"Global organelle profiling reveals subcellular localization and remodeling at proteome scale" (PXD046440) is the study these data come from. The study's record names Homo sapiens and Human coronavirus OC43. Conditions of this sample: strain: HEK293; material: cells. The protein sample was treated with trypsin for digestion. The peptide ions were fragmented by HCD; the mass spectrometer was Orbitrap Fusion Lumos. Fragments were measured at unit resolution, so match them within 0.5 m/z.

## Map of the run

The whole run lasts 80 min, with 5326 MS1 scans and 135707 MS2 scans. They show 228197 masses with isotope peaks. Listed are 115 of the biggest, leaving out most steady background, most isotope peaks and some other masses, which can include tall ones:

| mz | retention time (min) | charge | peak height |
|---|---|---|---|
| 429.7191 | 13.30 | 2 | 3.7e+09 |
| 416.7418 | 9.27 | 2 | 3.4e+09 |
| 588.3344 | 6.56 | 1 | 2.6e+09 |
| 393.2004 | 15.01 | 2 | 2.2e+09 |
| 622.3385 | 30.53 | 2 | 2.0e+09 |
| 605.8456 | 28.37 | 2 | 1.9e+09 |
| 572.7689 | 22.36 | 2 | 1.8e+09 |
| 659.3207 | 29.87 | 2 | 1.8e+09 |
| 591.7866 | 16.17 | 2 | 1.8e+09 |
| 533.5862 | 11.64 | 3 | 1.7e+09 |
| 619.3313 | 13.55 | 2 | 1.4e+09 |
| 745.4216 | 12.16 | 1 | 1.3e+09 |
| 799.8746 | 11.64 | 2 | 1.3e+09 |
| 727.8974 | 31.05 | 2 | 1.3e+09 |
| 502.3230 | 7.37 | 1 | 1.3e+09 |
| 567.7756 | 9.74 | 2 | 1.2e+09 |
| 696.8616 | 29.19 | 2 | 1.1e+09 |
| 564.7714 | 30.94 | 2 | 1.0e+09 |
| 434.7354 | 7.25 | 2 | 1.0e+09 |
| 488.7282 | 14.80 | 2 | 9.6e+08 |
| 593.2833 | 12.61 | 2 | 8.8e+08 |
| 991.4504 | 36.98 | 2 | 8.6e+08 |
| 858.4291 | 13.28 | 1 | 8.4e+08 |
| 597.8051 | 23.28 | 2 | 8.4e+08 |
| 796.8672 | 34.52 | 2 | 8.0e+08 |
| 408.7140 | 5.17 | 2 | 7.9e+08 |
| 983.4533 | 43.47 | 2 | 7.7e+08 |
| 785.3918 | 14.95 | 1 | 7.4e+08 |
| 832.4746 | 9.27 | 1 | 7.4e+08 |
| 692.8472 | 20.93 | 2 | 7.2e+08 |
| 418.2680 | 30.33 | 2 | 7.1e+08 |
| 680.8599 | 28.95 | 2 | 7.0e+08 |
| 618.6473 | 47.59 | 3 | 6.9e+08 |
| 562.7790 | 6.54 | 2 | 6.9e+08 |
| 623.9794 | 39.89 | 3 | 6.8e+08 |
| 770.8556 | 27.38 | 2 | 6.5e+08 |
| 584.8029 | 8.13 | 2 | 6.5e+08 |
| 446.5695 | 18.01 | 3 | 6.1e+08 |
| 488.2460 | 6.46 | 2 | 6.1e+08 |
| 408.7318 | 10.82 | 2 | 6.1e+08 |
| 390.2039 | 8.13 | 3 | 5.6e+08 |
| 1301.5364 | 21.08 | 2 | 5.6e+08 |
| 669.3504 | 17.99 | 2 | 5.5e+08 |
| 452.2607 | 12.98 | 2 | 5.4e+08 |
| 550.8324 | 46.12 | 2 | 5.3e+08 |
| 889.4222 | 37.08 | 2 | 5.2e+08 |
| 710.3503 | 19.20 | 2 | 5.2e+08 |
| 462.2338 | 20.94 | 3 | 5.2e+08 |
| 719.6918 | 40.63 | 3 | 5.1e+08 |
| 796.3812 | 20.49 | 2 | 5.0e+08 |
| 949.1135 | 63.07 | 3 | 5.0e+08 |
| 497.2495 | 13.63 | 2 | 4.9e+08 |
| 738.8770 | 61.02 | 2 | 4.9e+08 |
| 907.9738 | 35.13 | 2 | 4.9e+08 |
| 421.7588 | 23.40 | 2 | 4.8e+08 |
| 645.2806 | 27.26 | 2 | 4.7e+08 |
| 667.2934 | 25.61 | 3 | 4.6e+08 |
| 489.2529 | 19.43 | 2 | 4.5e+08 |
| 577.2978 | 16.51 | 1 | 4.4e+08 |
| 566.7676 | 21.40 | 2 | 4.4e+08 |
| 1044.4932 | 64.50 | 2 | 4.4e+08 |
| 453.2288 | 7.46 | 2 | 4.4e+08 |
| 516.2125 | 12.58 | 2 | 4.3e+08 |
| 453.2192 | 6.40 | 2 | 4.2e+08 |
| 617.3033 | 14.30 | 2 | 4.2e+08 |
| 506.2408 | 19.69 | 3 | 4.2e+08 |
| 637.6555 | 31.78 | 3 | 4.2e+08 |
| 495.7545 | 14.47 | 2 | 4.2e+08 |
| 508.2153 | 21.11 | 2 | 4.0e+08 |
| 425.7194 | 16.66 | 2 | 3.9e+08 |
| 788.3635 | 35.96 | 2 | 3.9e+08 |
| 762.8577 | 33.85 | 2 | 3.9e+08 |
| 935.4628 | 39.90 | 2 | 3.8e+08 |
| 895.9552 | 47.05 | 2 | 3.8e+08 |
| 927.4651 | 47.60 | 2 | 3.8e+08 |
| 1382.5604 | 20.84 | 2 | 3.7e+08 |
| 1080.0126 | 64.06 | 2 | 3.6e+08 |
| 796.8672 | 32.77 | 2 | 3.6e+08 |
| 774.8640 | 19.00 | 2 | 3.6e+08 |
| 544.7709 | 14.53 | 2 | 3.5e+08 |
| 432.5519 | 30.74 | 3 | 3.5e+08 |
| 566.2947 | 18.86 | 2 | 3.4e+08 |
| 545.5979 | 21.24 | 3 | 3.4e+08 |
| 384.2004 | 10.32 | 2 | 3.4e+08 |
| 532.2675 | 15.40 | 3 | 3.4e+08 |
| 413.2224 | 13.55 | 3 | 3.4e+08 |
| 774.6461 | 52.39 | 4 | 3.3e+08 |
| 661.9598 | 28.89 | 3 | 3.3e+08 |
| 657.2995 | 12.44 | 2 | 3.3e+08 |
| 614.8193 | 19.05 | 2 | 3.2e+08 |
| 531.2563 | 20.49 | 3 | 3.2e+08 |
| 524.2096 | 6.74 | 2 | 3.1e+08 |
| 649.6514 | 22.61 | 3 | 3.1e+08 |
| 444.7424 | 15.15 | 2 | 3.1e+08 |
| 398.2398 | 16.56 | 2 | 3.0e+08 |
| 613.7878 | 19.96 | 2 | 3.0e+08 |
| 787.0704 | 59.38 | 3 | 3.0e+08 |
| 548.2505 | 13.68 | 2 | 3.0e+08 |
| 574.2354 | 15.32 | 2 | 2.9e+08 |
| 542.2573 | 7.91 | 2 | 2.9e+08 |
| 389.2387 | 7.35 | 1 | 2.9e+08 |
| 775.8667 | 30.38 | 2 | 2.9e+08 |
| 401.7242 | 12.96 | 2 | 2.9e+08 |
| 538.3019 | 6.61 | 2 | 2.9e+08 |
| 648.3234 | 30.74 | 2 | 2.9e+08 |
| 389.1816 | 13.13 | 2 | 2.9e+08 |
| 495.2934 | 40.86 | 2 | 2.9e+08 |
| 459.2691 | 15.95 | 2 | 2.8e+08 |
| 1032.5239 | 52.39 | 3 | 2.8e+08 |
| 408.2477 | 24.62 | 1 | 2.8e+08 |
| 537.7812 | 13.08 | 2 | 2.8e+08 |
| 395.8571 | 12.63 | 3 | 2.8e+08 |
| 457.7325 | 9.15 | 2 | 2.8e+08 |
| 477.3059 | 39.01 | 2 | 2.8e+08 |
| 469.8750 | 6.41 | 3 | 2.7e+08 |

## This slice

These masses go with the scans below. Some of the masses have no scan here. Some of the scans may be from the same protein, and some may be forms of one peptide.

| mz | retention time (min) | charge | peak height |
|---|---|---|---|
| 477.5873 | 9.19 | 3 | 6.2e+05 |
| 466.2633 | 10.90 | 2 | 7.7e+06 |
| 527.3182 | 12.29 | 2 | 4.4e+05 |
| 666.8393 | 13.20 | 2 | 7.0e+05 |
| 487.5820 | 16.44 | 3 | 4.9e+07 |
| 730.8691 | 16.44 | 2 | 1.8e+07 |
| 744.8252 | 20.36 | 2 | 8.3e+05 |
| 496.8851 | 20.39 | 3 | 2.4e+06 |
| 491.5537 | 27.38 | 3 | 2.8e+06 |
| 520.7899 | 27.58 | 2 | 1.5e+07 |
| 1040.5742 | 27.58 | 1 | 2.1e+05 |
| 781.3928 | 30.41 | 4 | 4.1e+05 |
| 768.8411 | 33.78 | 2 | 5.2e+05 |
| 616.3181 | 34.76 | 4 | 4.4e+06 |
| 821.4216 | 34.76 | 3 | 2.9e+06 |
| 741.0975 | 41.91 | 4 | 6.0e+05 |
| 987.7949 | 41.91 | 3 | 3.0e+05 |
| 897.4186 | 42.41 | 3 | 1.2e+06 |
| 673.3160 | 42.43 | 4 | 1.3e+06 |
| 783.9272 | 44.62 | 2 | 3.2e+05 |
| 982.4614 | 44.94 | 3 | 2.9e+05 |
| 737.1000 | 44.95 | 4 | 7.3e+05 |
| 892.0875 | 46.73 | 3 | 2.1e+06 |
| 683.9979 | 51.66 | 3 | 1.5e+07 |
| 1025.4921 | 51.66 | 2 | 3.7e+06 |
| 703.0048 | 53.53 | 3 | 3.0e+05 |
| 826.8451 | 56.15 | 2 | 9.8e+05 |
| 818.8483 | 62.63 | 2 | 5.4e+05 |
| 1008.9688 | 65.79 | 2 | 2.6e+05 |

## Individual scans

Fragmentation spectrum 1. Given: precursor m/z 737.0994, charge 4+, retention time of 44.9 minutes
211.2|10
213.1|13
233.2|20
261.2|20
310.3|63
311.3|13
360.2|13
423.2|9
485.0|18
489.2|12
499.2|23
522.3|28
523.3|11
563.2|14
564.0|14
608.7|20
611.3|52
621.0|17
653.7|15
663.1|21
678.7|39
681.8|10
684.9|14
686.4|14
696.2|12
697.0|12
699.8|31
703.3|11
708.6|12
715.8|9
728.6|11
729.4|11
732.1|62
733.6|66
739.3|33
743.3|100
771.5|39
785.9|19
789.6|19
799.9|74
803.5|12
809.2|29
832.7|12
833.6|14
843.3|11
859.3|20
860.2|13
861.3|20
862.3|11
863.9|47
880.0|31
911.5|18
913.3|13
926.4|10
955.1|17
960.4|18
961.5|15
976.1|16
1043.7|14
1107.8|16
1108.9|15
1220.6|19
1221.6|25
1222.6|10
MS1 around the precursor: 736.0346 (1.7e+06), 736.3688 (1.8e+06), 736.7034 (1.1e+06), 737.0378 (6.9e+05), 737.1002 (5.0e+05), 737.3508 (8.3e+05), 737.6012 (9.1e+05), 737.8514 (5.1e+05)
Labelled peaks: 310.3 y_2 +YK | 213.1 y_3++ +D | 522.3 y_4 +P | 732.1 y_6 +PL | 861.3 y_7 +E | 960.4 y_8 +V | 1220.6 y_10 +PY | 703.3 b_5 | 859.3 b_7 +VG | 621.0 b_10++ +HED | 678.7 b_11++ +D | 743.3 b_12++ +E | 1107.8 b_18++ | 843.3 y_7-H2O | 523.3 y_4 M+1 | 860.2 b_7 M+1 | 862.3 y_7 M+1
Interpretation: DRWMNVGHEDDELKPYVEPLPDYK
ID confidence: 99%
Source protein: Serine/threonine-protein kinase MARK2 (MARK2, Q7KZI7)

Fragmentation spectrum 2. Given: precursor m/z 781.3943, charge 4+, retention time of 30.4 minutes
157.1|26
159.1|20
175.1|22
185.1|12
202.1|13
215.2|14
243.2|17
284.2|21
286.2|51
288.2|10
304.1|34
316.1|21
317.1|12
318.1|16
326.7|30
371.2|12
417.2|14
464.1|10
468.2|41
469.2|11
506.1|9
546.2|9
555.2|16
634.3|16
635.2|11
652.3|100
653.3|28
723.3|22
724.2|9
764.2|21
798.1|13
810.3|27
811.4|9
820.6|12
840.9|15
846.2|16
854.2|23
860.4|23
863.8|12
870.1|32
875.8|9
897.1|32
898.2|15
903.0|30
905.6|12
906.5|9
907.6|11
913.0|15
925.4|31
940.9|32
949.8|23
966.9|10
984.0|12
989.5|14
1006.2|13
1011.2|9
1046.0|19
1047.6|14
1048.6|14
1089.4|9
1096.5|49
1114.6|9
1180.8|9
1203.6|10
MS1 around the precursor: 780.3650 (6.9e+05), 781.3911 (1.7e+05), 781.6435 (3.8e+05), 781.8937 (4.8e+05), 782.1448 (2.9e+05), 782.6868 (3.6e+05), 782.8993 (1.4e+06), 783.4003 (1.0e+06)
Labelled peaks: 284.2 y_2 +HK | 371.2 y_3 +S | 468.2 y_4 +P | 555.2 y_5 +S | 652.3 y_6 +P | 326.7 y_6++ | 723.3 y_7 +A | 810.3 y_8 +S | 925.4 y_18++ | 1046.0 y_20++ +LK | 1096.5 y_21++ +T | 1203.6 y_23++ +TI | 840.9 y_24+++ +D | 903.0 y_26+++ +EG | 175.1 b_2 +SS | 304.1 b_3 +E | 417.2 b_4 +L | 546.2 b_5 +E | 949.8 b_18++ | 1006.2 b_19++ +L | 634.3 y_6-H2O | 157.1 b_2-H2O | 1047.6 b_20-H2O++ | 897.1 y_9 or y_26-H2O+++ | 469.2 y_4 M+1 | 653.3 y_6 M+1 | 724.2 y_7 M+1 | 811.4 y_8 M+1
Interpretation: SSELEGDTITLKPRPSADLTNSSAPSPSHK
ID confidence: 99%
Source protein: Serine/threonine-protein kinase MARK2 (MARK2, Q7KZI7)

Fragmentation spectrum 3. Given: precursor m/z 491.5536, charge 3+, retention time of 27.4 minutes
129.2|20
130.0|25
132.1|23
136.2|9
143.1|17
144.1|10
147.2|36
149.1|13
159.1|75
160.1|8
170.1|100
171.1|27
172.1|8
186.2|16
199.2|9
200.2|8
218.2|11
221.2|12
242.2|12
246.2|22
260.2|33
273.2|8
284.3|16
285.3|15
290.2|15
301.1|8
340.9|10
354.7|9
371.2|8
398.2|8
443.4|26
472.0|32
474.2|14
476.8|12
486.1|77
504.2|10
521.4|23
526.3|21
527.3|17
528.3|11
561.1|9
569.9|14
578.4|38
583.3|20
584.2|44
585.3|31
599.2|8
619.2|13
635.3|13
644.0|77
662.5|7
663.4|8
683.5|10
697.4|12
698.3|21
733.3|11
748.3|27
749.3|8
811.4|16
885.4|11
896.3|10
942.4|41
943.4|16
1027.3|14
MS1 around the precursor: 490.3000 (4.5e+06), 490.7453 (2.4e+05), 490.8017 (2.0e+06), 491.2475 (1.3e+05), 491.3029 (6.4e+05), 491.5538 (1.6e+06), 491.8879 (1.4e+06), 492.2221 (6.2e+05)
Labelled peaks: 147.2 y_1 +K | 260.2 y_2 +L | 504.2 y_4 +DE | 619.2 y_5 +D | 748.3 y_6 +E | 885.4 y_7 +H | 443.4 y_7++ | 942.4 y_8 +G | 472.0 y_8++ | 521.4 y_9++ +V | 578.4 y_10++ +N | 644.0 y_11++ +M | 129.2 y_1-H2O | 130.0 y_1-NH3 | 242.2 y_2-H2O | 371.2 y_3-H2O | 290.2 a_2 | 159.1 immonium W | 749.3 y_6 M+1 | 943.4 y_8 M+1
Interpretation: WMNVGHEDDELK
ID confidence: 99%
Source protein: Serine/threonine-protein kinase MARK2 (MARK2, Q7KZI7)

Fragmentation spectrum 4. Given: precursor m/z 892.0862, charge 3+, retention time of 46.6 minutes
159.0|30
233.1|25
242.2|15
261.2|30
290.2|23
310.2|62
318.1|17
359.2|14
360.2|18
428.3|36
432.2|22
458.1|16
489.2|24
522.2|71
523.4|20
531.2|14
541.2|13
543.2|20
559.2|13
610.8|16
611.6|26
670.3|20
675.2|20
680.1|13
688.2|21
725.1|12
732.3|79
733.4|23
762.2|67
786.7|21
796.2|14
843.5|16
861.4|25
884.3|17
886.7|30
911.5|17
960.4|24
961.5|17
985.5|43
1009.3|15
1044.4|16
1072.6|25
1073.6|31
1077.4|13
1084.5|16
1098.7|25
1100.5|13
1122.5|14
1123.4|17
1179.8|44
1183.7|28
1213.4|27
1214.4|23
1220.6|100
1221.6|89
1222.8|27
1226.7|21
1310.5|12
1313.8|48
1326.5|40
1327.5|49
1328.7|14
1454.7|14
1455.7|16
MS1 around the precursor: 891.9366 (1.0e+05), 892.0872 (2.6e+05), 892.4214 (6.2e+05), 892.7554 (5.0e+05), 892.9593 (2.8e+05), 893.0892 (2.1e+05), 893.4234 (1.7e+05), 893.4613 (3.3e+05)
Relative to scan 1, the neutral mass is about 271.13 Da lighter. Shared peaks include scan 1's y_2, y_4, y_6, y_7, y_8 and y_10. Shifted by that mass, divided by the ion's charge: that scan's b_5 to 432.2 (b_3 here), b_11++ to 543.2 (b_9++ here).
Labelled peaks: 310.2 y_2 +YK | 522.2 y_4 +PD | 732.3 y_6 +PL | 861.4 y_7 +E | 960.4 y_8 +V | 1123.4 y_9 +Y | 1220.6 y_10 +P | 610.8 y_10++ | 796.2 y_13++ +ELK | 1044.4 y_17++ | 1072.6 y_18++ +G | 1122.5 y_19++ +V | 318.1 b_2 +WM | 432.2 b_3 +N | 531.2 b_4 +V | 1084.5 b_9 | 543.2 b_9++ | 1213.4 b_10 +E | 1326.5 b_11 +L | 1454.7 b_12 +K | 1077.4 b_18++ | 290.2 a_2 | 843.5 y_7-H2O or b_21+++ | 159.0 immonium W | 523.4 y_4 M+1 | 733.4 y_6 M+1 | 961.5 y_8 M+1 | 1214.4 b_10 M+1 | 1221.6 y_10 M+1
Interpretation: WMNVGHEDDELKPYVEPLPDYK
ID confidence: 99%
Source protein: Serine/threonine-protein kinase MARK2 (MARK2, Q7KZI7)

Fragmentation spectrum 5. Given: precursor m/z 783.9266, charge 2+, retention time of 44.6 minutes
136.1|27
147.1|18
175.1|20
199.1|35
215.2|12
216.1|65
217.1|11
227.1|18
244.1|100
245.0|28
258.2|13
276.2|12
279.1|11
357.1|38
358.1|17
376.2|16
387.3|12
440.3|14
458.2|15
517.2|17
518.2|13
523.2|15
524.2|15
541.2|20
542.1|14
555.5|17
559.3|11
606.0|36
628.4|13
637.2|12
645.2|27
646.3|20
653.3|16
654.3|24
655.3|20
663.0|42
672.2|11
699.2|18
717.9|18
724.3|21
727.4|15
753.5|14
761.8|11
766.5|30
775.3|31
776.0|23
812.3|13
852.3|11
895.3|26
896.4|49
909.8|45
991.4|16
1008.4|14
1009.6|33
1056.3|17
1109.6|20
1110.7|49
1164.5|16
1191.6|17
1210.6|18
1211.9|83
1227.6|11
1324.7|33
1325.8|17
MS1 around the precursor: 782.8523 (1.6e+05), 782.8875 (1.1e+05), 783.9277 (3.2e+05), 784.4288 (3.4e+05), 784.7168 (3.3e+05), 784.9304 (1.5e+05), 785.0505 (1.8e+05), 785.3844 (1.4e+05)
Labelled peaks: 147.1 y_1 +K | 276.2 y_2 +E | 517.2 y_4 +LQ | 645.2 y_5 +Q | 895.3 y_7 +IH | 1008.4 y_8 +L | 1109.6 y_9 +T | 555.5 y_9++ | 1210.6 y_10 +T | 606.0 y_10++ | 244.1 b_2 +[+57.0215]-GE | 357.1 b_3 +L | 458.2 b_4 +T | 559.3 b_5 +T | 672.2 b_6 +L | 258.2 y_2-H2O | 991.4 y_8-NH3 | 440.3 b_4-H2O | 541.2 b_5-H2O | 654.3 b_6-H2O | 216.1 a_2 | 775.3 precursor-H2O++
Interpretation: [+57.0215]-GELTTLIHQLQEK
ID confidence: 85%
Source protein: Kinectin (KTN1, Q86UP2)

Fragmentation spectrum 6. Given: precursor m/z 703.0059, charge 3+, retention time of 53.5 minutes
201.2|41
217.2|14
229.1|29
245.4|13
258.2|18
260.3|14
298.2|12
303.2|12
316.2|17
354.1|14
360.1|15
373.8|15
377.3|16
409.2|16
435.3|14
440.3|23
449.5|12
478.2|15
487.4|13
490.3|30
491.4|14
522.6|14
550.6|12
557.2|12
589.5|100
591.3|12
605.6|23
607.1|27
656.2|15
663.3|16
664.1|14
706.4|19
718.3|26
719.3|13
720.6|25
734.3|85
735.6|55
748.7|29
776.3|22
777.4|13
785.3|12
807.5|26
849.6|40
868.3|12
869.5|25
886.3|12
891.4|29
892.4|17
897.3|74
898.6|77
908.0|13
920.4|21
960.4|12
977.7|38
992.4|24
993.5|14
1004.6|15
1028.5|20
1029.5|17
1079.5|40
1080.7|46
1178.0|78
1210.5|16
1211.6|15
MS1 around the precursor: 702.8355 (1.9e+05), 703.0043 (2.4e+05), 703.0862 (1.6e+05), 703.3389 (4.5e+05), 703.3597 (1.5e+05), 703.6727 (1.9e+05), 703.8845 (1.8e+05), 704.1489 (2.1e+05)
Labelled peaks: 260.3 y_2 +LK | 776.3 y_6 | 891.4 y_7 +D | 992.4 y_8 +T | 1079.5 y_9 +S | 1210.5 y_10 +M | 490.3 b_3 +[+57.0215]-YRI | 734.3 b_5 +PF | 897.3 b_6 +Y | 449.5 b_6++ | 1028.5 b_7 +M | 868.3 b_13++ | 360.1 b_2-NH3 | 706.4 a_5 | 777.4 y_6 M+1 | 892.4 y_7 M+1 | 993.5 y_8 M+1
Interpretation: [+57.0215]-YRIPFYMSTDC[+57.0215]ENLLK
ID confidence: 70%
Source protein: Serine/threonine-protein kinase MARK2 (MARK2, Q7KZI7) (or a close relative), if the peptide is right

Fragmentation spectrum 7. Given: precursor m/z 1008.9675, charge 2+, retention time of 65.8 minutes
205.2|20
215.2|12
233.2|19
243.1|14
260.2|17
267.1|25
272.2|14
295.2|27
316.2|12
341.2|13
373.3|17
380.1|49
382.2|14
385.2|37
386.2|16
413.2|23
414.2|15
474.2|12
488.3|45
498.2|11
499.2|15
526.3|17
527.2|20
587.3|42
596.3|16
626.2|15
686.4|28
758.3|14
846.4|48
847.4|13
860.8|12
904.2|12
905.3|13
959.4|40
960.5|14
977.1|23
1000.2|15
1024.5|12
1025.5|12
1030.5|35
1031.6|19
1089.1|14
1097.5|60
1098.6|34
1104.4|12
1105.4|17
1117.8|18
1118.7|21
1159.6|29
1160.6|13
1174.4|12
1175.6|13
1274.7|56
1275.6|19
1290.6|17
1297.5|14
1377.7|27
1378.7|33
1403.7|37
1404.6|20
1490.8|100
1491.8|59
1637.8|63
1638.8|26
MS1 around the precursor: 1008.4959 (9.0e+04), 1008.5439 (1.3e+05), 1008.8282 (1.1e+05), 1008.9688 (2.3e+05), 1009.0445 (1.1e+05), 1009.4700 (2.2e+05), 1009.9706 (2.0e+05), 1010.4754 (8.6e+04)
Labelled peaks: 260.2 y_2 +LK | 373.3 y_3 +L | 488.3 y_4 +D | 587.3 y_5 +V | 686.4 y_6 +V | 846.4 y_7 +C[+57.0215] | 959.4 y_8 +L | 1030.5 y_9 +A | 1159.6 y_10 +E | 1274.7 y_11 +D | 1403.7 y_12 +E | 1490.8 y_13 +S | 1637.8 y_14 +F | 233.2 b_2 +TM | 380.1 b_3 +M[+15.9949] | 527.2 b_4 +F | 243.1 y_2-NH3 | 215.2 b_2-H2O | 205.2 a_2 | 499.2 a_4 | 1000.2 precursor-H2O++ | 847.4 y_7 M+1 | 960.5 y_8 M+1 | 1031.6 y_9 M+1 | 1160.6 y_10 M+1 | 1275.6 y_11 M+1 | 1404.6 y_12 M+1 | 1491.8 y_13 M+1 | 1638.8 y_14 M+1
Interpretation: TMM[+15.9949]FSEDEALC[+57.0215]VVDLLK
ID confidence: 98%
Source protein: Kinectin (KTN1, Q86UP2)

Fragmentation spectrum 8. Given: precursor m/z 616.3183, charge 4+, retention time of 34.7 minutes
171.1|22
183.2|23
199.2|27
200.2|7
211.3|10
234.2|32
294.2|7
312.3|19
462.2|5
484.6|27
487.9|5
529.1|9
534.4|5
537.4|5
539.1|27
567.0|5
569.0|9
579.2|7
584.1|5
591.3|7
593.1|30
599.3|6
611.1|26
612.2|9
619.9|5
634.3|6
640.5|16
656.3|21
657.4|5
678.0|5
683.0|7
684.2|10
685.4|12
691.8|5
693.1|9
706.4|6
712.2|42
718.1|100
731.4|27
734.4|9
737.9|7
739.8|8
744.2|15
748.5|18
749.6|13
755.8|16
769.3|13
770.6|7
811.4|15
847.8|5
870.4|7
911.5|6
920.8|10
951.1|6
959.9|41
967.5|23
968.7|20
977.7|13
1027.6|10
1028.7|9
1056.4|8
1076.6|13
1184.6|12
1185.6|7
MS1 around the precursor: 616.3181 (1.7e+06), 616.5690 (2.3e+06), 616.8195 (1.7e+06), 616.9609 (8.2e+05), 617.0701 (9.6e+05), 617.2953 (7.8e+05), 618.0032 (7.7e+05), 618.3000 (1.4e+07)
Labelled peaks: 234.2 y_2 +SK | 462.2 y_4 +LD | 599.3 y_5 +H | 656.3 y_6 +G | 769.3 y_7 +L | 870.4 y_8 +T | 967.5 y_9 +P | 920.8 y_16++ | 1027.6 y_18++ +TL | 685.4 y_18+++ | 718.1 y_19+++ +P | 755.8 y_20+++ +L | 199.2 b_2 +TP | 312.3 b_3 +L | 619.9 b_11++ | 684.2 b_12++ +E | 748.5 b_13++ +Q | 911.5 y_16-H2O++ | 294.2 b_3-H2O | 611.1 b_11-H2O++ | 171.1 a_2 | 657.4 y_6 M+1
Interpretation: TPLPTLNERDTEQPTLGHLDSK
ID confidence: 99%
Source protein: Serine/threonine-protein kinase MARK2 (MARK2, Q7KZI7)

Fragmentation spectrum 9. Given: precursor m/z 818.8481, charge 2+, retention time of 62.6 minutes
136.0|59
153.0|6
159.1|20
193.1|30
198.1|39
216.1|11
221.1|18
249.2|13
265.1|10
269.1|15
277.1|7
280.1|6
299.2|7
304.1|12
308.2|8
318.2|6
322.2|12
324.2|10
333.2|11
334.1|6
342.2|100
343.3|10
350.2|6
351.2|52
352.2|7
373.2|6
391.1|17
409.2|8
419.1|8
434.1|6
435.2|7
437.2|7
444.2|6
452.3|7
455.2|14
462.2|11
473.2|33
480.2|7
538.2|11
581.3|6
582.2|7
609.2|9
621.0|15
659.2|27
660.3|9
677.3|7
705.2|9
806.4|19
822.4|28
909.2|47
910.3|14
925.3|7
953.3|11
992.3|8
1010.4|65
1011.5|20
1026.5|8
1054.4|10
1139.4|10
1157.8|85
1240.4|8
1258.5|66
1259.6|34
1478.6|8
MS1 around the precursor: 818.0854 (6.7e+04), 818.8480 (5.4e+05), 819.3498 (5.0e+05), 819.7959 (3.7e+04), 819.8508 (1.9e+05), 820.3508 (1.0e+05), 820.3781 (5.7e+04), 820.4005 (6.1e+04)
Labelled peaks: 342.2 y_2 +HW | 473.2 y_3 +M | 659.2 y_4 +W | 822.4 y_5 +Y | 909.2 y_6 +S | 1010.4 y_7 +T | 1157.8 y_8 +F | 1258.5 y_9 +T | 1478.6 y_11 +GY | 216.1 b_3 +ASG | 480.2 b_5 +YT | 324.2 y_2-H2O | 992.3 y_7-H2O | 1139.4 y_8-H2O | 1240.4 y_9-H2O | 621.0 y_9-H2O++ | 198.1 b_3-H2O | 462.2 b_5-H2O | 609.2 b_6-H2O | 351.2 a_4 | 452.3 a_5 | 455.2 y_3-H2O or y_6++ | 136.0 immonium Y | 660.3 y_4 M+1 | 910.3 y_6 M+1 | 1011.5 y_7 M+1 | 1259.6 y_9 M+1
Interpretation: ASGYTFTSYWMHW
ID confidence: 99%

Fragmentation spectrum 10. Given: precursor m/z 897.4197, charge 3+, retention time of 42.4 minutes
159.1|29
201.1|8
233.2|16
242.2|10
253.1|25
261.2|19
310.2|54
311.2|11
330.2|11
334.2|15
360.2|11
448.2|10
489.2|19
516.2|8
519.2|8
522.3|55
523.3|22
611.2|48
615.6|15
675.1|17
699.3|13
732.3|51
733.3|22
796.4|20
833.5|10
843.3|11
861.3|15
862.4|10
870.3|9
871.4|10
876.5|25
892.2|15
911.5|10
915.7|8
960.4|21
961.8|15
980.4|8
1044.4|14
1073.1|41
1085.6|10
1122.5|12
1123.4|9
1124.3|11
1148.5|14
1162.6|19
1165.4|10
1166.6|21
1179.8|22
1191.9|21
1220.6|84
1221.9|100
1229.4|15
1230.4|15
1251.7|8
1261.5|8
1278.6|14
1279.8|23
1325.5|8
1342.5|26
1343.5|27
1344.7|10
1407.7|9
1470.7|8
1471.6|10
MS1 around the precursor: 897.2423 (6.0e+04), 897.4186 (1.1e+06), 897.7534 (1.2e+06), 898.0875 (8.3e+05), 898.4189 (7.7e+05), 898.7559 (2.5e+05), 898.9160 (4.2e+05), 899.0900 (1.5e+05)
Compared with scan 4, the neutral mass is about 16.00 Da heavier. The peaks in common include scan 4's y_2, y_4, y_6, y_7, y_8, y_10, y_17++ and y_19++. Moved by the same mass: that scan's b_2 to 334.2, b_3 to 448.2, b_10 to 1229.4, b_11 to 1342.5, b_12 to 1470.7.
Labelled peaks: 310.2 y_2 +YK | 522.3 y_4 +PD | 732.3 y_6 +PL | 861.3 y_7 +E | 960.4 y_8 +V | 1220.6 y_10 +PY | 675.1 y_11++ +K | 1044.4 y_17++ | 1122.5 y_19++ +VG | 334.2 b_2 +WM[+15.9949] | 448.2 b_3 +N | 870.3 b_7 | 1229.4 b_10 +DDE | 1342.5 b_11 +L | 1470.7 b_12 +K | 915.7 b_15++ +PYV | 980.4 b_16++ +E | 1325.5 b_11-NH3 | 519.2 a_4 | 159.1 immonium W | 523.3 y_4 M+1 | 733.3 y_6 M+1 | 862.4 y_7 M+1 | 1343.5 b_11 M+1
Interpretation: WM[+15.9949]NVGHEDDELKPYVEPLPDYK
ID confidence: 99%
Source protein: Serine/threonine-protein kinase MARK2 (MARK2, Q7KZI7)

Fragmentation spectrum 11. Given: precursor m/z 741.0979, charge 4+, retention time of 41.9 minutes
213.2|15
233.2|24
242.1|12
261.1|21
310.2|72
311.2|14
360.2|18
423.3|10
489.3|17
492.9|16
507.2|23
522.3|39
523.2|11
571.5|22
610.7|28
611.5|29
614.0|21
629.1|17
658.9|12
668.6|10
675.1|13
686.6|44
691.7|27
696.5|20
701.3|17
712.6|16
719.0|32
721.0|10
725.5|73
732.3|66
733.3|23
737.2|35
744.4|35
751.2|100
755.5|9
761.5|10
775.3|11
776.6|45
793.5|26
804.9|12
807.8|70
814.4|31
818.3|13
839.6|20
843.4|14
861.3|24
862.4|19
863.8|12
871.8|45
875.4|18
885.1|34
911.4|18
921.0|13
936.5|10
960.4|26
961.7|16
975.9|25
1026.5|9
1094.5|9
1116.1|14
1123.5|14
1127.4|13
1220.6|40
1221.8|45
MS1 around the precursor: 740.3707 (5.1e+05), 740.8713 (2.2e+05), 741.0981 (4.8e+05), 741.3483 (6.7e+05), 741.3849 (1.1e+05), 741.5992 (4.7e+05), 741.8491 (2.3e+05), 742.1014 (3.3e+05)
Relative to scan 1, the neutral mass is about 15.99 Da heavier. Recurring here: scan 1's y_2, y_3++, y_4, y_6, y_7, y_8 and y_10. Moved by the same mass, divided by the ion's charge: that scan's b_7 to 875.4, b_11++ to 686.6, b_12++ to 751.2.
Labelled peaks: 310.2 y_2 +YK | 213.2 y_3++ +D | 522.3 y_4 +P | 732.3 y_6 +PL | 861.3 y_7 +E | 960.4 y_8 +V | 1123.5 y_9 +Y | 1220.6 y_10 +P | 610.7 y_10++ | 975.9 y_16++ | 696.5 y_17+++ +H | 360.2 b_5++ | 818.3 b_6 +V | 875.4 b_7 +G | 686.6 b_11++ | 751.2 b_12++ +E | 807.8 b_13++ +L | 871.8 b_14++ +K | 776.6 b_19+++ | 814.4 b_20+++ +L | 701.3 b_5-H2O or b_17+++ | 523.2 y_4 M+1 | 733.3 y_6 M+1
Interpretation: DRWM[+15.9949]NVGHEDDELKPYVEPLPDYK
ID confidence: 99%
Source protein: Serine/threonine-protein kinase MARK2 (MARK2, Q7KZI7)

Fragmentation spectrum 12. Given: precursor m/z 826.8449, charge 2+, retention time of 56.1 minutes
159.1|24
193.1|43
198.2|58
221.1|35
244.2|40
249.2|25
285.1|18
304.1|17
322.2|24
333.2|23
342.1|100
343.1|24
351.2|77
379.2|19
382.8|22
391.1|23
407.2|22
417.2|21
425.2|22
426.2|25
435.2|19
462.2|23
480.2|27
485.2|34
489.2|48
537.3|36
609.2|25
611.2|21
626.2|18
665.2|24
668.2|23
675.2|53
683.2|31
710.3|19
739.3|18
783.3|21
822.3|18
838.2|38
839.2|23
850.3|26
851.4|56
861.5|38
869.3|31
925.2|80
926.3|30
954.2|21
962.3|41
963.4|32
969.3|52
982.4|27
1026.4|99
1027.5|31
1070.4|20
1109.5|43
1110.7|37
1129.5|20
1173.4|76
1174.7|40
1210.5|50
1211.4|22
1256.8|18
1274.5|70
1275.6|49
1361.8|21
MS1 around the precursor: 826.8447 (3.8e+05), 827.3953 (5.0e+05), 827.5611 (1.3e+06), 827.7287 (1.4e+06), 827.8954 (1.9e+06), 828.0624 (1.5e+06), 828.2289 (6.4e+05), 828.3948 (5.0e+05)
Against scan 9, the neutral mass is about 15.99 Da heavier. The peaks in common include scan 9's b_5 and y_2. Shifted by that mass: that scan's y_3 to 489.2, y_4 to 675.2, y_5 to 838.2, y_6 to 925.2, y_7 to 1026.4.
Labelled peaks: 342.1 y_2 +HW | 489.2 y_3 +M[+15.9949] | 675.2 y_4 +W | 838.2 y_5 +Y | 925.2 y_6 +S | 1026.4 y_7 +T | 1173.4 y_8 +F | 1274.5 y_9 +T | 379.2 b_4 | 480.2 b_5 +T | 462.2 b_5-H2O | 609.2 b_6-H2O | 710.3 b_7-H2O | 839.2 y_5 M+1 | 926.3 y_6 M+1 | 1027.5 y_7 M+1 | 1275.6 y_9 M+1
Interpretation: ASGYTFTSYWM[+15.9949]HW
ID confidence: 99%

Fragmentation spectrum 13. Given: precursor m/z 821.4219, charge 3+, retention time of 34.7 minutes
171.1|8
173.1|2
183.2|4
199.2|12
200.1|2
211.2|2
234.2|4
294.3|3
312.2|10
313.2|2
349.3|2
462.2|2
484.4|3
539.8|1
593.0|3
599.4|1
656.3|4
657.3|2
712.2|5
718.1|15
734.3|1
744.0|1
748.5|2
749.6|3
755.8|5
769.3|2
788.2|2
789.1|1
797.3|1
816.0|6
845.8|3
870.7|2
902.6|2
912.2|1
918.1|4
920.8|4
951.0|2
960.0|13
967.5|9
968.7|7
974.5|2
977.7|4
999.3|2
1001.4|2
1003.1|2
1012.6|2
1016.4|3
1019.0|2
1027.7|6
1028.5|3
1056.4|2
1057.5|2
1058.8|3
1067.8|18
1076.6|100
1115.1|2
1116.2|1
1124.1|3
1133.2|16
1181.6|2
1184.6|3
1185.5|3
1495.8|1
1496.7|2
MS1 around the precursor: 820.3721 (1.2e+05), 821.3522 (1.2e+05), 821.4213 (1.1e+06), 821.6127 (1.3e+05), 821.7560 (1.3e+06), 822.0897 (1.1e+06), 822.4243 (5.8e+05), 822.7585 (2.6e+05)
Same neutral mass as scan 8, in a different charge state and at about the same time. Shared peaks include scan 8's b_3, y_2, y_4, y_5, y_6, y_9, y_18++ and y_19+++.
Labelled peaks: 234.2 y_2 +SK | 462.2 y_4 +LD | 599.4 y_5 +H | 656.3 y_6 +G | 967.5 y_9 +PTL | 484.4 y_9++ | 1027.7 y_18++ | 718.1 y_19+++ +P | 199.2 b_2 +TP | 312.2 b_3 +L | 1495.8 b_13 | 1115.1 b_20++ | 1067.8 y_19-NH3++ | 294.3 b_3-H2O | 171.1 a_2 | 657.3 y_6 M+1
Interpretation: TPLPTLNERDTEQPTLGHLDSK
ID confidence: 99%
Source protein: Serine/threonine-protein kinase MARK2 (MARK2, Q7KZI7)

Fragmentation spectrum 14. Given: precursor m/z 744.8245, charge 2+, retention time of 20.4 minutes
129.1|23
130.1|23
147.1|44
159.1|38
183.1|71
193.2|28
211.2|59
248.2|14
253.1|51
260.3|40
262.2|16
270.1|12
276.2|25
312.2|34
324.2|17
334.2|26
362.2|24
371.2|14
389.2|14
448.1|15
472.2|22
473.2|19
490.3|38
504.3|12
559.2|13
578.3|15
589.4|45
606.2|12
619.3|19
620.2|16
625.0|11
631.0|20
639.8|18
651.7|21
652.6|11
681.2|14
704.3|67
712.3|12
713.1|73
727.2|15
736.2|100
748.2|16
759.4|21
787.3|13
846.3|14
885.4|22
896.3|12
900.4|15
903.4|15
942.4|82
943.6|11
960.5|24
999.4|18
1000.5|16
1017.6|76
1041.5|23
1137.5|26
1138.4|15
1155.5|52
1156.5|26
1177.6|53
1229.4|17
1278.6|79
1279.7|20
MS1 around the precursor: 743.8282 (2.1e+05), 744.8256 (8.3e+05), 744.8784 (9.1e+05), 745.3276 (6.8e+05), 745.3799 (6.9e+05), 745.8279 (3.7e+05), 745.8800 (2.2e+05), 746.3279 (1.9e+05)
Relative to scan 3, this peptide measures about 16.00 Da heavier. Recurring here: scan 3's y_1, y_2, y_4, y_5, y_6, y_7, y_8 and y_10++. Shifted by that mass, divided by the ion's charge: scan 3's y_11++ to 651.7.
Labelled peaks: 147.1 y_1 +K | 260.3 y_2 +L | 389.2 y_3 +E | 504.3 y_4 +D | 619.3 y_5 +D | 748.2 y_6 +E | 885.4 y_7 +H | 942.4 y_8 +G | 1041.5 y_9 +V | 1155.5 y_10 +N | 578.3 y_10++ | 651.7 y_11++ +M[+15.9949] | 334.2 b_2 +WM[+15.9949] | 448.1 b_3 +N | 1229.4 b_10 | 129.1 y_1-H2O | 1137.5 y_10-H2O | 371.2 b_6++ or y_3-H2O | 736.2 precursor-H2O++ | 1156.5 y_10 M+1
Interpretation: WM[+15.9949]NVGHEDDELK
ID confidence: 99%
Source protein: Serine/threonine-protein kinase MARK2 (MARK2, Q7KZI7)

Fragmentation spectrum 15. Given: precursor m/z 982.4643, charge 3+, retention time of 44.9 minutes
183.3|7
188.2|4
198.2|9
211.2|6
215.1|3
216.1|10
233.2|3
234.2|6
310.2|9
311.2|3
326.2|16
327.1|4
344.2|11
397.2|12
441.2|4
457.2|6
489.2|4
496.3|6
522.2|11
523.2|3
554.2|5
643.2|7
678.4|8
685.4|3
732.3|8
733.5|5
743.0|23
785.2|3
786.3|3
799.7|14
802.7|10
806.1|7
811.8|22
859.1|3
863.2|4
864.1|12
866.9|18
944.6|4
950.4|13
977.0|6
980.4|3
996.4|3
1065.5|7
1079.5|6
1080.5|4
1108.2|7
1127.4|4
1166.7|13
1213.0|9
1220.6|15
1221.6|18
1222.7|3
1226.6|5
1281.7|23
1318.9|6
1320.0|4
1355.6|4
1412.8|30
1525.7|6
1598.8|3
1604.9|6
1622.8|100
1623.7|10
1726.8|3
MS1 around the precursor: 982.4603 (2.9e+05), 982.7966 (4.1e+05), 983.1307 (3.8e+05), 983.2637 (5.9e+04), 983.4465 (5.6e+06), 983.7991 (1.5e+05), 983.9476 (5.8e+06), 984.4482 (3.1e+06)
Same neutral mass as scan 1, in a different charge state and at about the same time. Shared peaks include scan 1's b_11++, b_12++, y_2, y_4, y_6 and y_10.
Labelled peaks: 310.2 y_2 +YK | 522.2 y_4 +PD | 732.3 y_6 +PL | 1220.6 y_10 | 996.4 b_8 | 1355.6 b_11 +EDD | 678.4 b_11++ | 743.0 b_12++ +E | 799.7 b_13++ +L | 1213.0 b_20++ | 441.2 b_3-NH3 | 785.2 b_6-NH3 | 523.2 y_4 M+1
Interpretation: DRWMNVGHEDDELKPYVEPLPDYK
ID confidence: 90%
Source protein: Serine/threonine-protein kinase MARK2 (MARK2, Q7KZI7)

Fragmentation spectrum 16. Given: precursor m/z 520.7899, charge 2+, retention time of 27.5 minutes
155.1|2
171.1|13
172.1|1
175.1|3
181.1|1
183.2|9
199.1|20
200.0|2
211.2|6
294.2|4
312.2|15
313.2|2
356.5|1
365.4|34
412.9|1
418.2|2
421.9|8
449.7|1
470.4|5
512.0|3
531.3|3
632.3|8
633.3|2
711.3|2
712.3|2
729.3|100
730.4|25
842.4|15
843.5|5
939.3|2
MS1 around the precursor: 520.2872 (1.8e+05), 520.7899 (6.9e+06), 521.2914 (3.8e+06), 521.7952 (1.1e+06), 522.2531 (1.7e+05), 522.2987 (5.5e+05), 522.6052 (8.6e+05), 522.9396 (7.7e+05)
Labelled peaks: 175.1 y_1 +R | 418.2 y_3 +NE | 531.3 y_4 +L | 632.3 y_5 +T | 729.3 y_6 +P | 365.4 y_6++ | 842.4 y_7 +L | 421.9 y_7++ | 470.4 y_8++ +P | 199.1 b_2 +TP | 312.2 b_3 +L | 711.3 y_6-H2O | 181.1 b_2-H2O | 294.2 b_3-H2O | 171.1 a_2 | 512.0 precursor-H2O++ | 633.3 y_5 M+1 | 730.4 y_6 M+1 | 843.5 y_7 M+1
Interpretation: TPLPTLNER
ID confidence: 99%
Source protein: Serine/threonine-protein kinase MARK2 (MARK2, Q7KZI7)

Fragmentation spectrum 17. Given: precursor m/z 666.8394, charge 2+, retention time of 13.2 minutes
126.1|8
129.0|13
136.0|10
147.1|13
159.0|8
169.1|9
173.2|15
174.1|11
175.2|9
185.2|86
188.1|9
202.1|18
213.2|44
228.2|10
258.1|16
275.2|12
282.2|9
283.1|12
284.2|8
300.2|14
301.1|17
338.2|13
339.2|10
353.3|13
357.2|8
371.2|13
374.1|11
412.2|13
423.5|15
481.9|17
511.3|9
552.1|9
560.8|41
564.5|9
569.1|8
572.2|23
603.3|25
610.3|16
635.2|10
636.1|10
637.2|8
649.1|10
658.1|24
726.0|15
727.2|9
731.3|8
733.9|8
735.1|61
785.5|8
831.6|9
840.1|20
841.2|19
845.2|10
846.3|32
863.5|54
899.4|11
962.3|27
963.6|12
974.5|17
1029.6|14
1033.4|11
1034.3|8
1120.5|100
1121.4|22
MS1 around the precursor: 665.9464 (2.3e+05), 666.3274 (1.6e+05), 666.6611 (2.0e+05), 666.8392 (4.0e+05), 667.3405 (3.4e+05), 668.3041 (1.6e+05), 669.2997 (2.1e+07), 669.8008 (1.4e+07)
Labelled peaks: 147.1 y_1 +K | 275.2 y_2 +Q | 412.2 y_3 +H | 572.2 y_4 +C[+57.0215] | 735.1 y_5 +Y | 863.5 y_6 +Q | 962.3 y_7 +V | 481.9 y_7++ | 1033.4 y_8 +A | 1120.5 y_9 +S | 560.8 y_9++ | 610.3 y_10++ +V | 213.2 b_2 +IV | 300.2 b_3 +S | 371.2 b_4 +A | 129.0 y_1-H2O | 258.1 y_2-NH3 | 846.3 y_6-NH3 | 282.2 b_3-H2O | 353.3 b_4-H2O | 185.2 a_2 | 658.1 precursor-H2O++ | 136.0 immonium Y | 1034.3 y_8 M+1 | 1121.4 y_9 M+1
Interpretation: IVSAVQYC[+57.0215]HQK
ID confidence: 99%
Source protein: Serine/threonine-protein kinase MARK2 (MARK2, Q7KZI7) (or a close relative)

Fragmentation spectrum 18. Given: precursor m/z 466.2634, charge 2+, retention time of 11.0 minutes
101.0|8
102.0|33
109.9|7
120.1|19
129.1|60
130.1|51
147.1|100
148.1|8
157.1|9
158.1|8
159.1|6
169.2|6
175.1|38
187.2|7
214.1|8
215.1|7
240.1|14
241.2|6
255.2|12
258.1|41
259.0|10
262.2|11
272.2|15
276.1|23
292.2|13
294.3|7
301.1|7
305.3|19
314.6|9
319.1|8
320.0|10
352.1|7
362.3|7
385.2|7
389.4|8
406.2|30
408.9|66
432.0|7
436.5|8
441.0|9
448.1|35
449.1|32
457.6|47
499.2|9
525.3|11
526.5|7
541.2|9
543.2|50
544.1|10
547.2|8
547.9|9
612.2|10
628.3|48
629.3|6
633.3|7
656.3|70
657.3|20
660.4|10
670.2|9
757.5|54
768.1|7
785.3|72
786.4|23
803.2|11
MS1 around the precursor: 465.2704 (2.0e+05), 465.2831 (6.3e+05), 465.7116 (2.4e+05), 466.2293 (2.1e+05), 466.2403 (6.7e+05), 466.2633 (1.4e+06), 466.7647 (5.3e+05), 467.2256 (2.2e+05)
Labelled peaks: 147.1 y_1 +K | 276.1 y_2 +E | 547.2 y_5 +GTL | 660.4 y_6 +I | 408.9 y_7++ +R | 385.2 b_3 +DRI | 543.2 b_5 +GT | 656.3 b_6 +L | 785.3 b_7 +E | 129.1 y_1-H2O | 525.3 b_5-H2O | 272.2 b_2 or b_5++ | 544.1 b_5 M+1 | 657.3 b_6 M+1 | 786.4 b_7 M+1
Interpretation: DRIGTLEK
ID confidence: 98%
Source protein: Kinectin (KTN1, Q86UP2)

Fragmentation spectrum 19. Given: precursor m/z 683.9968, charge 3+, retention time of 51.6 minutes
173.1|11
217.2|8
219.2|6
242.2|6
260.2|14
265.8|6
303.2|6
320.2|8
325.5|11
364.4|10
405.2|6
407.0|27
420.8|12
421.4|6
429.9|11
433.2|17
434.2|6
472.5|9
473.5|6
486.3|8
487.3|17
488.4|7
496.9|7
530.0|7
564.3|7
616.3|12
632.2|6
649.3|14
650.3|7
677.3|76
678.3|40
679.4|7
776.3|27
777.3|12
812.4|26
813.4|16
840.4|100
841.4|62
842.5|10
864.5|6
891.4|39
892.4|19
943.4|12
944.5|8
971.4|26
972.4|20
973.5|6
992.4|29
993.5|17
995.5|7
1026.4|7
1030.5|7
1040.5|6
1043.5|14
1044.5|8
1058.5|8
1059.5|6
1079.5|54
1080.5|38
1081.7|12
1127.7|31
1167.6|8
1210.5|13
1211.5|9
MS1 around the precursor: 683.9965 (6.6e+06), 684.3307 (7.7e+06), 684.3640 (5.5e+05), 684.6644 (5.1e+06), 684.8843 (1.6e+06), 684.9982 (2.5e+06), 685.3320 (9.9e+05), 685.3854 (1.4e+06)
Labelled peaks: 260.2 y_2 +LK | 487.3 y_4 +NL | 616.3 y_5 +E | 776.3 y_6 +C[+57.0215] | 891.4 y_7 +D | 992.4 y_8 +T | 496.9 y_8++ | 1079.5 y_9 +S | 1210.5 y_10 +M | 320.2 b_2 +YR | 433.2 b_3 +I | 217.2 b_3++ | 265.8 b_4++ +P | 677.3 b_5 +F | 840.4 b_6 +Y | 420.8 b_6++ | 971.4 b_7 +M | 486.3 b_7++ | 1058.5 b_8 +S | 242.2 y_2-H2O | 1040.5 b_8-H2O | 405.2 a_3 | 649.3 a_5 | 812.4 a_6 | 943.4 a_7 or b_15-H2O++ | 434.2 b_3 M+1 | 488.4 y_4 M+1 | 678.3 b_5 M+1 | 777.3 y_6 M+1 | 841.4 b_6 M+1 | 892.4 y_7 M+1 | 972.4 b_7 M+1 | 993.5 y_8 M+1 | 1059.5 b_8 M+1 | 1080.5 y_9 M+1 | 1211.5 y_10 M+1
Interpretation: YRIPFYMSTDC[+57.0215]ENLLK
ID confidence: 99%
Source protein: Serine/threonine-protein kinase MARK2 (MARK2, Q7KZI7) (or a close relative)

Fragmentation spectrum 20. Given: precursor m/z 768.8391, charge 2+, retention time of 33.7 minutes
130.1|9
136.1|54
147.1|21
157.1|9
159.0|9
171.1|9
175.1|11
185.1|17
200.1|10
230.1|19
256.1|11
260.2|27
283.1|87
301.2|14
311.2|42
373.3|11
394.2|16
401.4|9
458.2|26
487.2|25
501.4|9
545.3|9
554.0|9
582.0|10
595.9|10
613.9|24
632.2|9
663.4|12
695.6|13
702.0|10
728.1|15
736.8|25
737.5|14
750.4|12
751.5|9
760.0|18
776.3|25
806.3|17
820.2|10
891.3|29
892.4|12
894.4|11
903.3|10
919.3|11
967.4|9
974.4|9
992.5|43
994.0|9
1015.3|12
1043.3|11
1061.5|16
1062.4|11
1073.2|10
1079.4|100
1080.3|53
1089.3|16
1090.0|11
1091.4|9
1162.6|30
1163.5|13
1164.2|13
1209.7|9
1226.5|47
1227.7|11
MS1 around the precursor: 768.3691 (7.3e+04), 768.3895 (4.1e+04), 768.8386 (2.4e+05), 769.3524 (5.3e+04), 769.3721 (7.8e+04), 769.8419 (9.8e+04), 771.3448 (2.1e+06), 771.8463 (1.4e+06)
Compared with scan 19, the neutral mass is about 513.30 Da lighter. The peaks in common include that scan's y_2, y_4, y_6, y_7, y_8 and y_9. Shifted by that mass: scan 19's b_7 to 458.2 (b_3 here), b_8 to 545.3 (b_4 here).
Labelled peaks: 147.1 y_1 +K | 260.2 y_2 +L | 373.3 y_3 +L | 487.2 y_4 +N | 776.3 y_6 +C[+57.0215]E | 891.3 y_7 +D | 992.5 y_8 +T | 1079.4 y_9 +S | 1226.5 y_10 +M[+15.9949] | 613.9 y_10++ | 695.6 y_11++ +Y | 311.2 b_2 +FY | 458.2 b_3 +M[+15.9949] | 545.3 b_4 +S | 130.1 y_1-NH3 | 974.4 y_8-H2O | 1061.5 y_9-H2O | 903.3 b_7-H2O | 283.1 a_2 | 760.0 precursor-H2O++ | 136.1 immonium Y | 892.4 y_7 M+1 | 1062.4 y_9-H2O M+1 | 1080.3 y_9 M+1
Interpretation: FYM[+15.9949]STDC[+57.0215]ENLLK
ID confidence: 99%
Source protein: Serine/threonine-protein kinase MARK2 (MARK2, Q7KZI7) (or a close relative)

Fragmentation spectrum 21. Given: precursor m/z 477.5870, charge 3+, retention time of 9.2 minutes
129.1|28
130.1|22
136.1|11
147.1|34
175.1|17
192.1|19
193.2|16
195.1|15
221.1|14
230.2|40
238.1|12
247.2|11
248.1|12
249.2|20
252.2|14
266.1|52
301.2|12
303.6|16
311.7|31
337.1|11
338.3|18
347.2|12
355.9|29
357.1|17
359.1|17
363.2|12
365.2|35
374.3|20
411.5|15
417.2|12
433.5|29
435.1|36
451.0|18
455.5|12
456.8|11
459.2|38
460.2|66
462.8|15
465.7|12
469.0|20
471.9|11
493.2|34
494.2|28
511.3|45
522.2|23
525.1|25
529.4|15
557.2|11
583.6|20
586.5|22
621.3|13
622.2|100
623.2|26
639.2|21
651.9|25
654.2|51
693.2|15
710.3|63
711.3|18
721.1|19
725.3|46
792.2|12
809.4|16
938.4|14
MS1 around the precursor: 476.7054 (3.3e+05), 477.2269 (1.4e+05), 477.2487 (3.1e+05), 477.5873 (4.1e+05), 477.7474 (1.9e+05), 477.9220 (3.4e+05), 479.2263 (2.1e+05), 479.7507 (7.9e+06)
Labelled peaks: 147.1 y_1 +K | 374.3 y_3 +NL | 511.3 y_4 +H | 639.2 y_5 +Q | 710.3 y_6 +A | 355.9 y_6++ | 809.4 y_7 +V | 938.4 y_8 +E | 583.6 y_10++ +VQ | 651.9 y_11++ +H | 435.1 y_11+++ | 129.1 b_1 +[+57.0215]-A | 266.1 b_2 +H | 365.2 b_3 +V | 493.2 b_4 +Q | 622.2 b_5 +E | 311.7 b_5++ | 529.4 b_9++ | 586.5 b_10++ +N | 621.3 y_5-H2O | 248.1 b_2-H2O | 238.1 a_2 | 337.1 a_3 | 471.9 precursor-H2O+++ | 623.2 b_5 M+1 | 711.3 y_6 M+1
Interpretation: [+57.0215]-AHVQEVAQHNLK
ID confidence: 45%
Other candidates: AH[+57.0215]VQEVAQHNLK [45%]
The peaks do not settle the modification site.
Source protein: Kinectin (KTN1, Q86UP2)

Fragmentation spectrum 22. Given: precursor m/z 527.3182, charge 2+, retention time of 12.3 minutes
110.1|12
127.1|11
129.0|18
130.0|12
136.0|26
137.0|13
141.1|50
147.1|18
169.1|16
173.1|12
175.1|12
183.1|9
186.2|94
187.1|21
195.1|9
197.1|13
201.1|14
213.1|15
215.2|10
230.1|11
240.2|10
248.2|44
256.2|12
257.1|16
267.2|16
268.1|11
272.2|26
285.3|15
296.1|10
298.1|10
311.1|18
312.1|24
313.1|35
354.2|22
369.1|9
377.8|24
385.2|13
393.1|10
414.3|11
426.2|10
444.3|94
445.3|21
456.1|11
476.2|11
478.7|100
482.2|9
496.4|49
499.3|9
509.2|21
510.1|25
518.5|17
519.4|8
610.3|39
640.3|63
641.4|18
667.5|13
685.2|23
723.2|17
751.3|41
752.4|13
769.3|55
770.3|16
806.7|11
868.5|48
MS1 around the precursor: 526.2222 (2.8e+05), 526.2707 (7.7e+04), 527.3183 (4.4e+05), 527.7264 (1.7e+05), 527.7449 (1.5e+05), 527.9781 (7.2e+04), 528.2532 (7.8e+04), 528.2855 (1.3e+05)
Labelled peaks: 147.1 y_1 +K | 248.2 y_2 +T | 444.3 y_4 +PV | 272.2 y_5++ +V | 640.3 y_6 +P | 769.3 y_7 +E | 385.2 y_7++ | 868.5 y_8 +V | 186.2 b_1 +[+57.0215]-K | 285.3 b_2 +V | 414.3 b_3 +E | 610.3 b_5 +PV | 230.1 y_2-H2O | 267.2 b_2-H2O | 257.1 a_2 | 518.5 precursor-H2O++ | 445.3 y_4 M+1 | 641.4 y_6 M+1 | 770.3 y_7 M+1
Interpretation: [+57.0215]-KVEPVPVTK
ID confidence: 85%
Other candidates: K[+57.0215]VEPVPVTK [5%]
The peaks do not settle the modification site.
Source protein: Kinectin (KTN1, Q86UP2)

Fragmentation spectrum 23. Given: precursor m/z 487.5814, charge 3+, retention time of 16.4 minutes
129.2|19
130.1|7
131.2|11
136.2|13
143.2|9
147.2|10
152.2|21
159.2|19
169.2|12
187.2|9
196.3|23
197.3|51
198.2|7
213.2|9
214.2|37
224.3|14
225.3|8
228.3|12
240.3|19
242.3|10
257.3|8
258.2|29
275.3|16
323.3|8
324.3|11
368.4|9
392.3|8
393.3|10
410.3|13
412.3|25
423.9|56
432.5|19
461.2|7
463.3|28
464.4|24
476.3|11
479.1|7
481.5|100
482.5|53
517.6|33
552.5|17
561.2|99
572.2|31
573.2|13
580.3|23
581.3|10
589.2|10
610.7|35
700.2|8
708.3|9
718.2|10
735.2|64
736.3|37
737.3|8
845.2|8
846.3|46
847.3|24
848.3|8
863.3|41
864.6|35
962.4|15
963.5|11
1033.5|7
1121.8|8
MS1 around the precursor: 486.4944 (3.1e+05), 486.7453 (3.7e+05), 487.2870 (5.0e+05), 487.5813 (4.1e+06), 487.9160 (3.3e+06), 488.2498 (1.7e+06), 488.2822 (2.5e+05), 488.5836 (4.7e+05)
Against scan 17, this peptide measures about 128.06 Da heavier. The peaks in common include scan 17's y_3, y_4, y_5, y_6, y_7, y_8, y_9++ and y_10++.
Labelled peaks: 147.2 y_1 +K | 275.3 y_2 +Q | 412.3 y_3 +H | 572.2 y_4 +C[+57.0215] | 735.2 y_5 +Y | 863.3 y_6 +Q | 432.5 y_6++ | 962.4 y_7 +V | 1033.5 y_8 +A | 517.6 y_8++ | 561.2 y_9++ +S | 610.7 y_10++ +V | 242.3 b_2 +QI | 718.2 y_5-NH3 | 410.3 b_4-H2O | 580.3 b_6-H2O | 708.3 b_7-H2O | 214.2 a_2 | 368.4 y_5++ or y_9-H2O+++ | 136.2 immonium Y | 573.2 y_4 M+1 | 581.3 b_6-H2O M+1 | 736.3 y_5 M+1 | 963.5 y_7 M+1
Interpretation: QIVSAVQYC[+57.0215]HQK
ID confidence: 99%
Source protein: Serine/threonine-protein kinase MARK2 (MARK2, Q7KZI7) (or a close relative)

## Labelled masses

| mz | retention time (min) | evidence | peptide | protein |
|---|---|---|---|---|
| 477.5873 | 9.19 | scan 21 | [+57.0215]-AHVQEVAQHNLK (site uncertain) | KTN1 |
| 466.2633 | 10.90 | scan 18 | DRIGTLEK | KTN1 |
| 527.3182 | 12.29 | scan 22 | [+57.0215]-KVEPVPVTK (site uncertain) | KTN1 |
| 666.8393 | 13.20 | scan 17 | IVSAVQYC[+57.0215]HQK | MARK2 (or a close relative) |
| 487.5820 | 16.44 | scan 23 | QIVSAVQYC[+57.0215]HQK | MARK2 (or a close relative) |
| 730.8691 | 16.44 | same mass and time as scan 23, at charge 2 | QIVSAVQYC[+57.0215]HQK | MARK2 (or a close relative) |
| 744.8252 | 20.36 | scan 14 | WM[+15.9949]NVGHEDDELK | MARK2 |
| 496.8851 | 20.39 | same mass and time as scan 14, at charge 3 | WM[+15.9949]NVGHEDDELK | MARK2 |
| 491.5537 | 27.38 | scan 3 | WMNVGHEDDELK | MARK2 |
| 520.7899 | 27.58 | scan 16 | TPLPTLNER | MARK2 |
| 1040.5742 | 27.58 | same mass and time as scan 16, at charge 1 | TPLPTLNER | MARK2 |
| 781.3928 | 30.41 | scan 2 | SSELEGDTITLKPRPSADLTNSSAPSPSHK | MARK2 |
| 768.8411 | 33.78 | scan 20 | FYM[+15.9949]STDC[+57.0215]ENLLK | MARK2 (or a close relative) |
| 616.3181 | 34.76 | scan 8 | TPLPTLNERDTEQPTLGHLDSK | MARK2 |
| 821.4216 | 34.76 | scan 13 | TPLPTLNERDTEQPTLGHLDSK | MARK2 |
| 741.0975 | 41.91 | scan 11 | DRWM[+15.9949]NVGHEDDELKPYVEPLPDYK | MARK2 |
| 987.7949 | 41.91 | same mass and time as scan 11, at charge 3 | DRWM[+15.9949]NVGHEDDELKPYVEPLPDYK | MARK2 |
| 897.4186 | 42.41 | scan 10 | WM[+15.9949]NVGHEDDELKPYVEPLPDYK | MARK2 |
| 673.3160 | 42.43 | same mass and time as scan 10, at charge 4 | WM[+15.9949]NVGHEDDELKPYVEPLPDYK | MARK2 |
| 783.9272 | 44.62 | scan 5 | [+57.0215]-GELTTLIHQLQEK | KTN1 |
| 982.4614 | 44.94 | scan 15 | DRWMNVGHEDDELKPYVEPLPDYK | MARK2 |
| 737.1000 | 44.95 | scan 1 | DRWMNVGHEDDELKPYVEPLPDYK | MARK2 |
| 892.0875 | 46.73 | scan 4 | WMNVGHEDDELKPYVEPLPDYK | MARK2 |
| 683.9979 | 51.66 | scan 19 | YRIPFYMSTDC[+57.0215]ENLLK | MARK2 (or a close relative) |
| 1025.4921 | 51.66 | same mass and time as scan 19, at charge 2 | YRIPFYMSTDC[+57.0215]ENLLK | MARK2 (or a close relative) |
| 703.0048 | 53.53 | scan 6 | [+57.0215]-YRIPFYMSTDC[+57.0215]ENLLK (uncertain) | MARK2 (or a close relative), if the peptide is right |
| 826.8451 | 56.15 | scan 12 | ASGYTFTSYWM[+15.9949]HW | - |
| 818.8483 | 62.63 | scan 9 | ASGYTFTSYWMHW | - |
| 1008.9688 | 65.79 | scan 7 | TMM[+15.9949]FSEDEALC[+57.0215]VVDLLK | KTN1 |

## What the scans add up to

- Scans 1, 2, 3, 4, 8, 10, 11, 13, 14, 15, 16, 17, 19, 20 and 23: 10 peptides of Serine/threonine-protein kinase MARK2 (MARK2, Q7KZI7). These scans cover residues 6-27, 158-169, 267-282, 301-324 and 365-394 of its 788 residues. 4 of the peptides could also come from a close relative. Scan 6 may belong here too.
- Scans 5, 7, 18, 21 and 22: 5 peptides of Kinectin (KTN1, Q86UP2). These scans cover residues 142-150, 293-309, 325-337, 378-385 and 909-920 of its 1357 residues.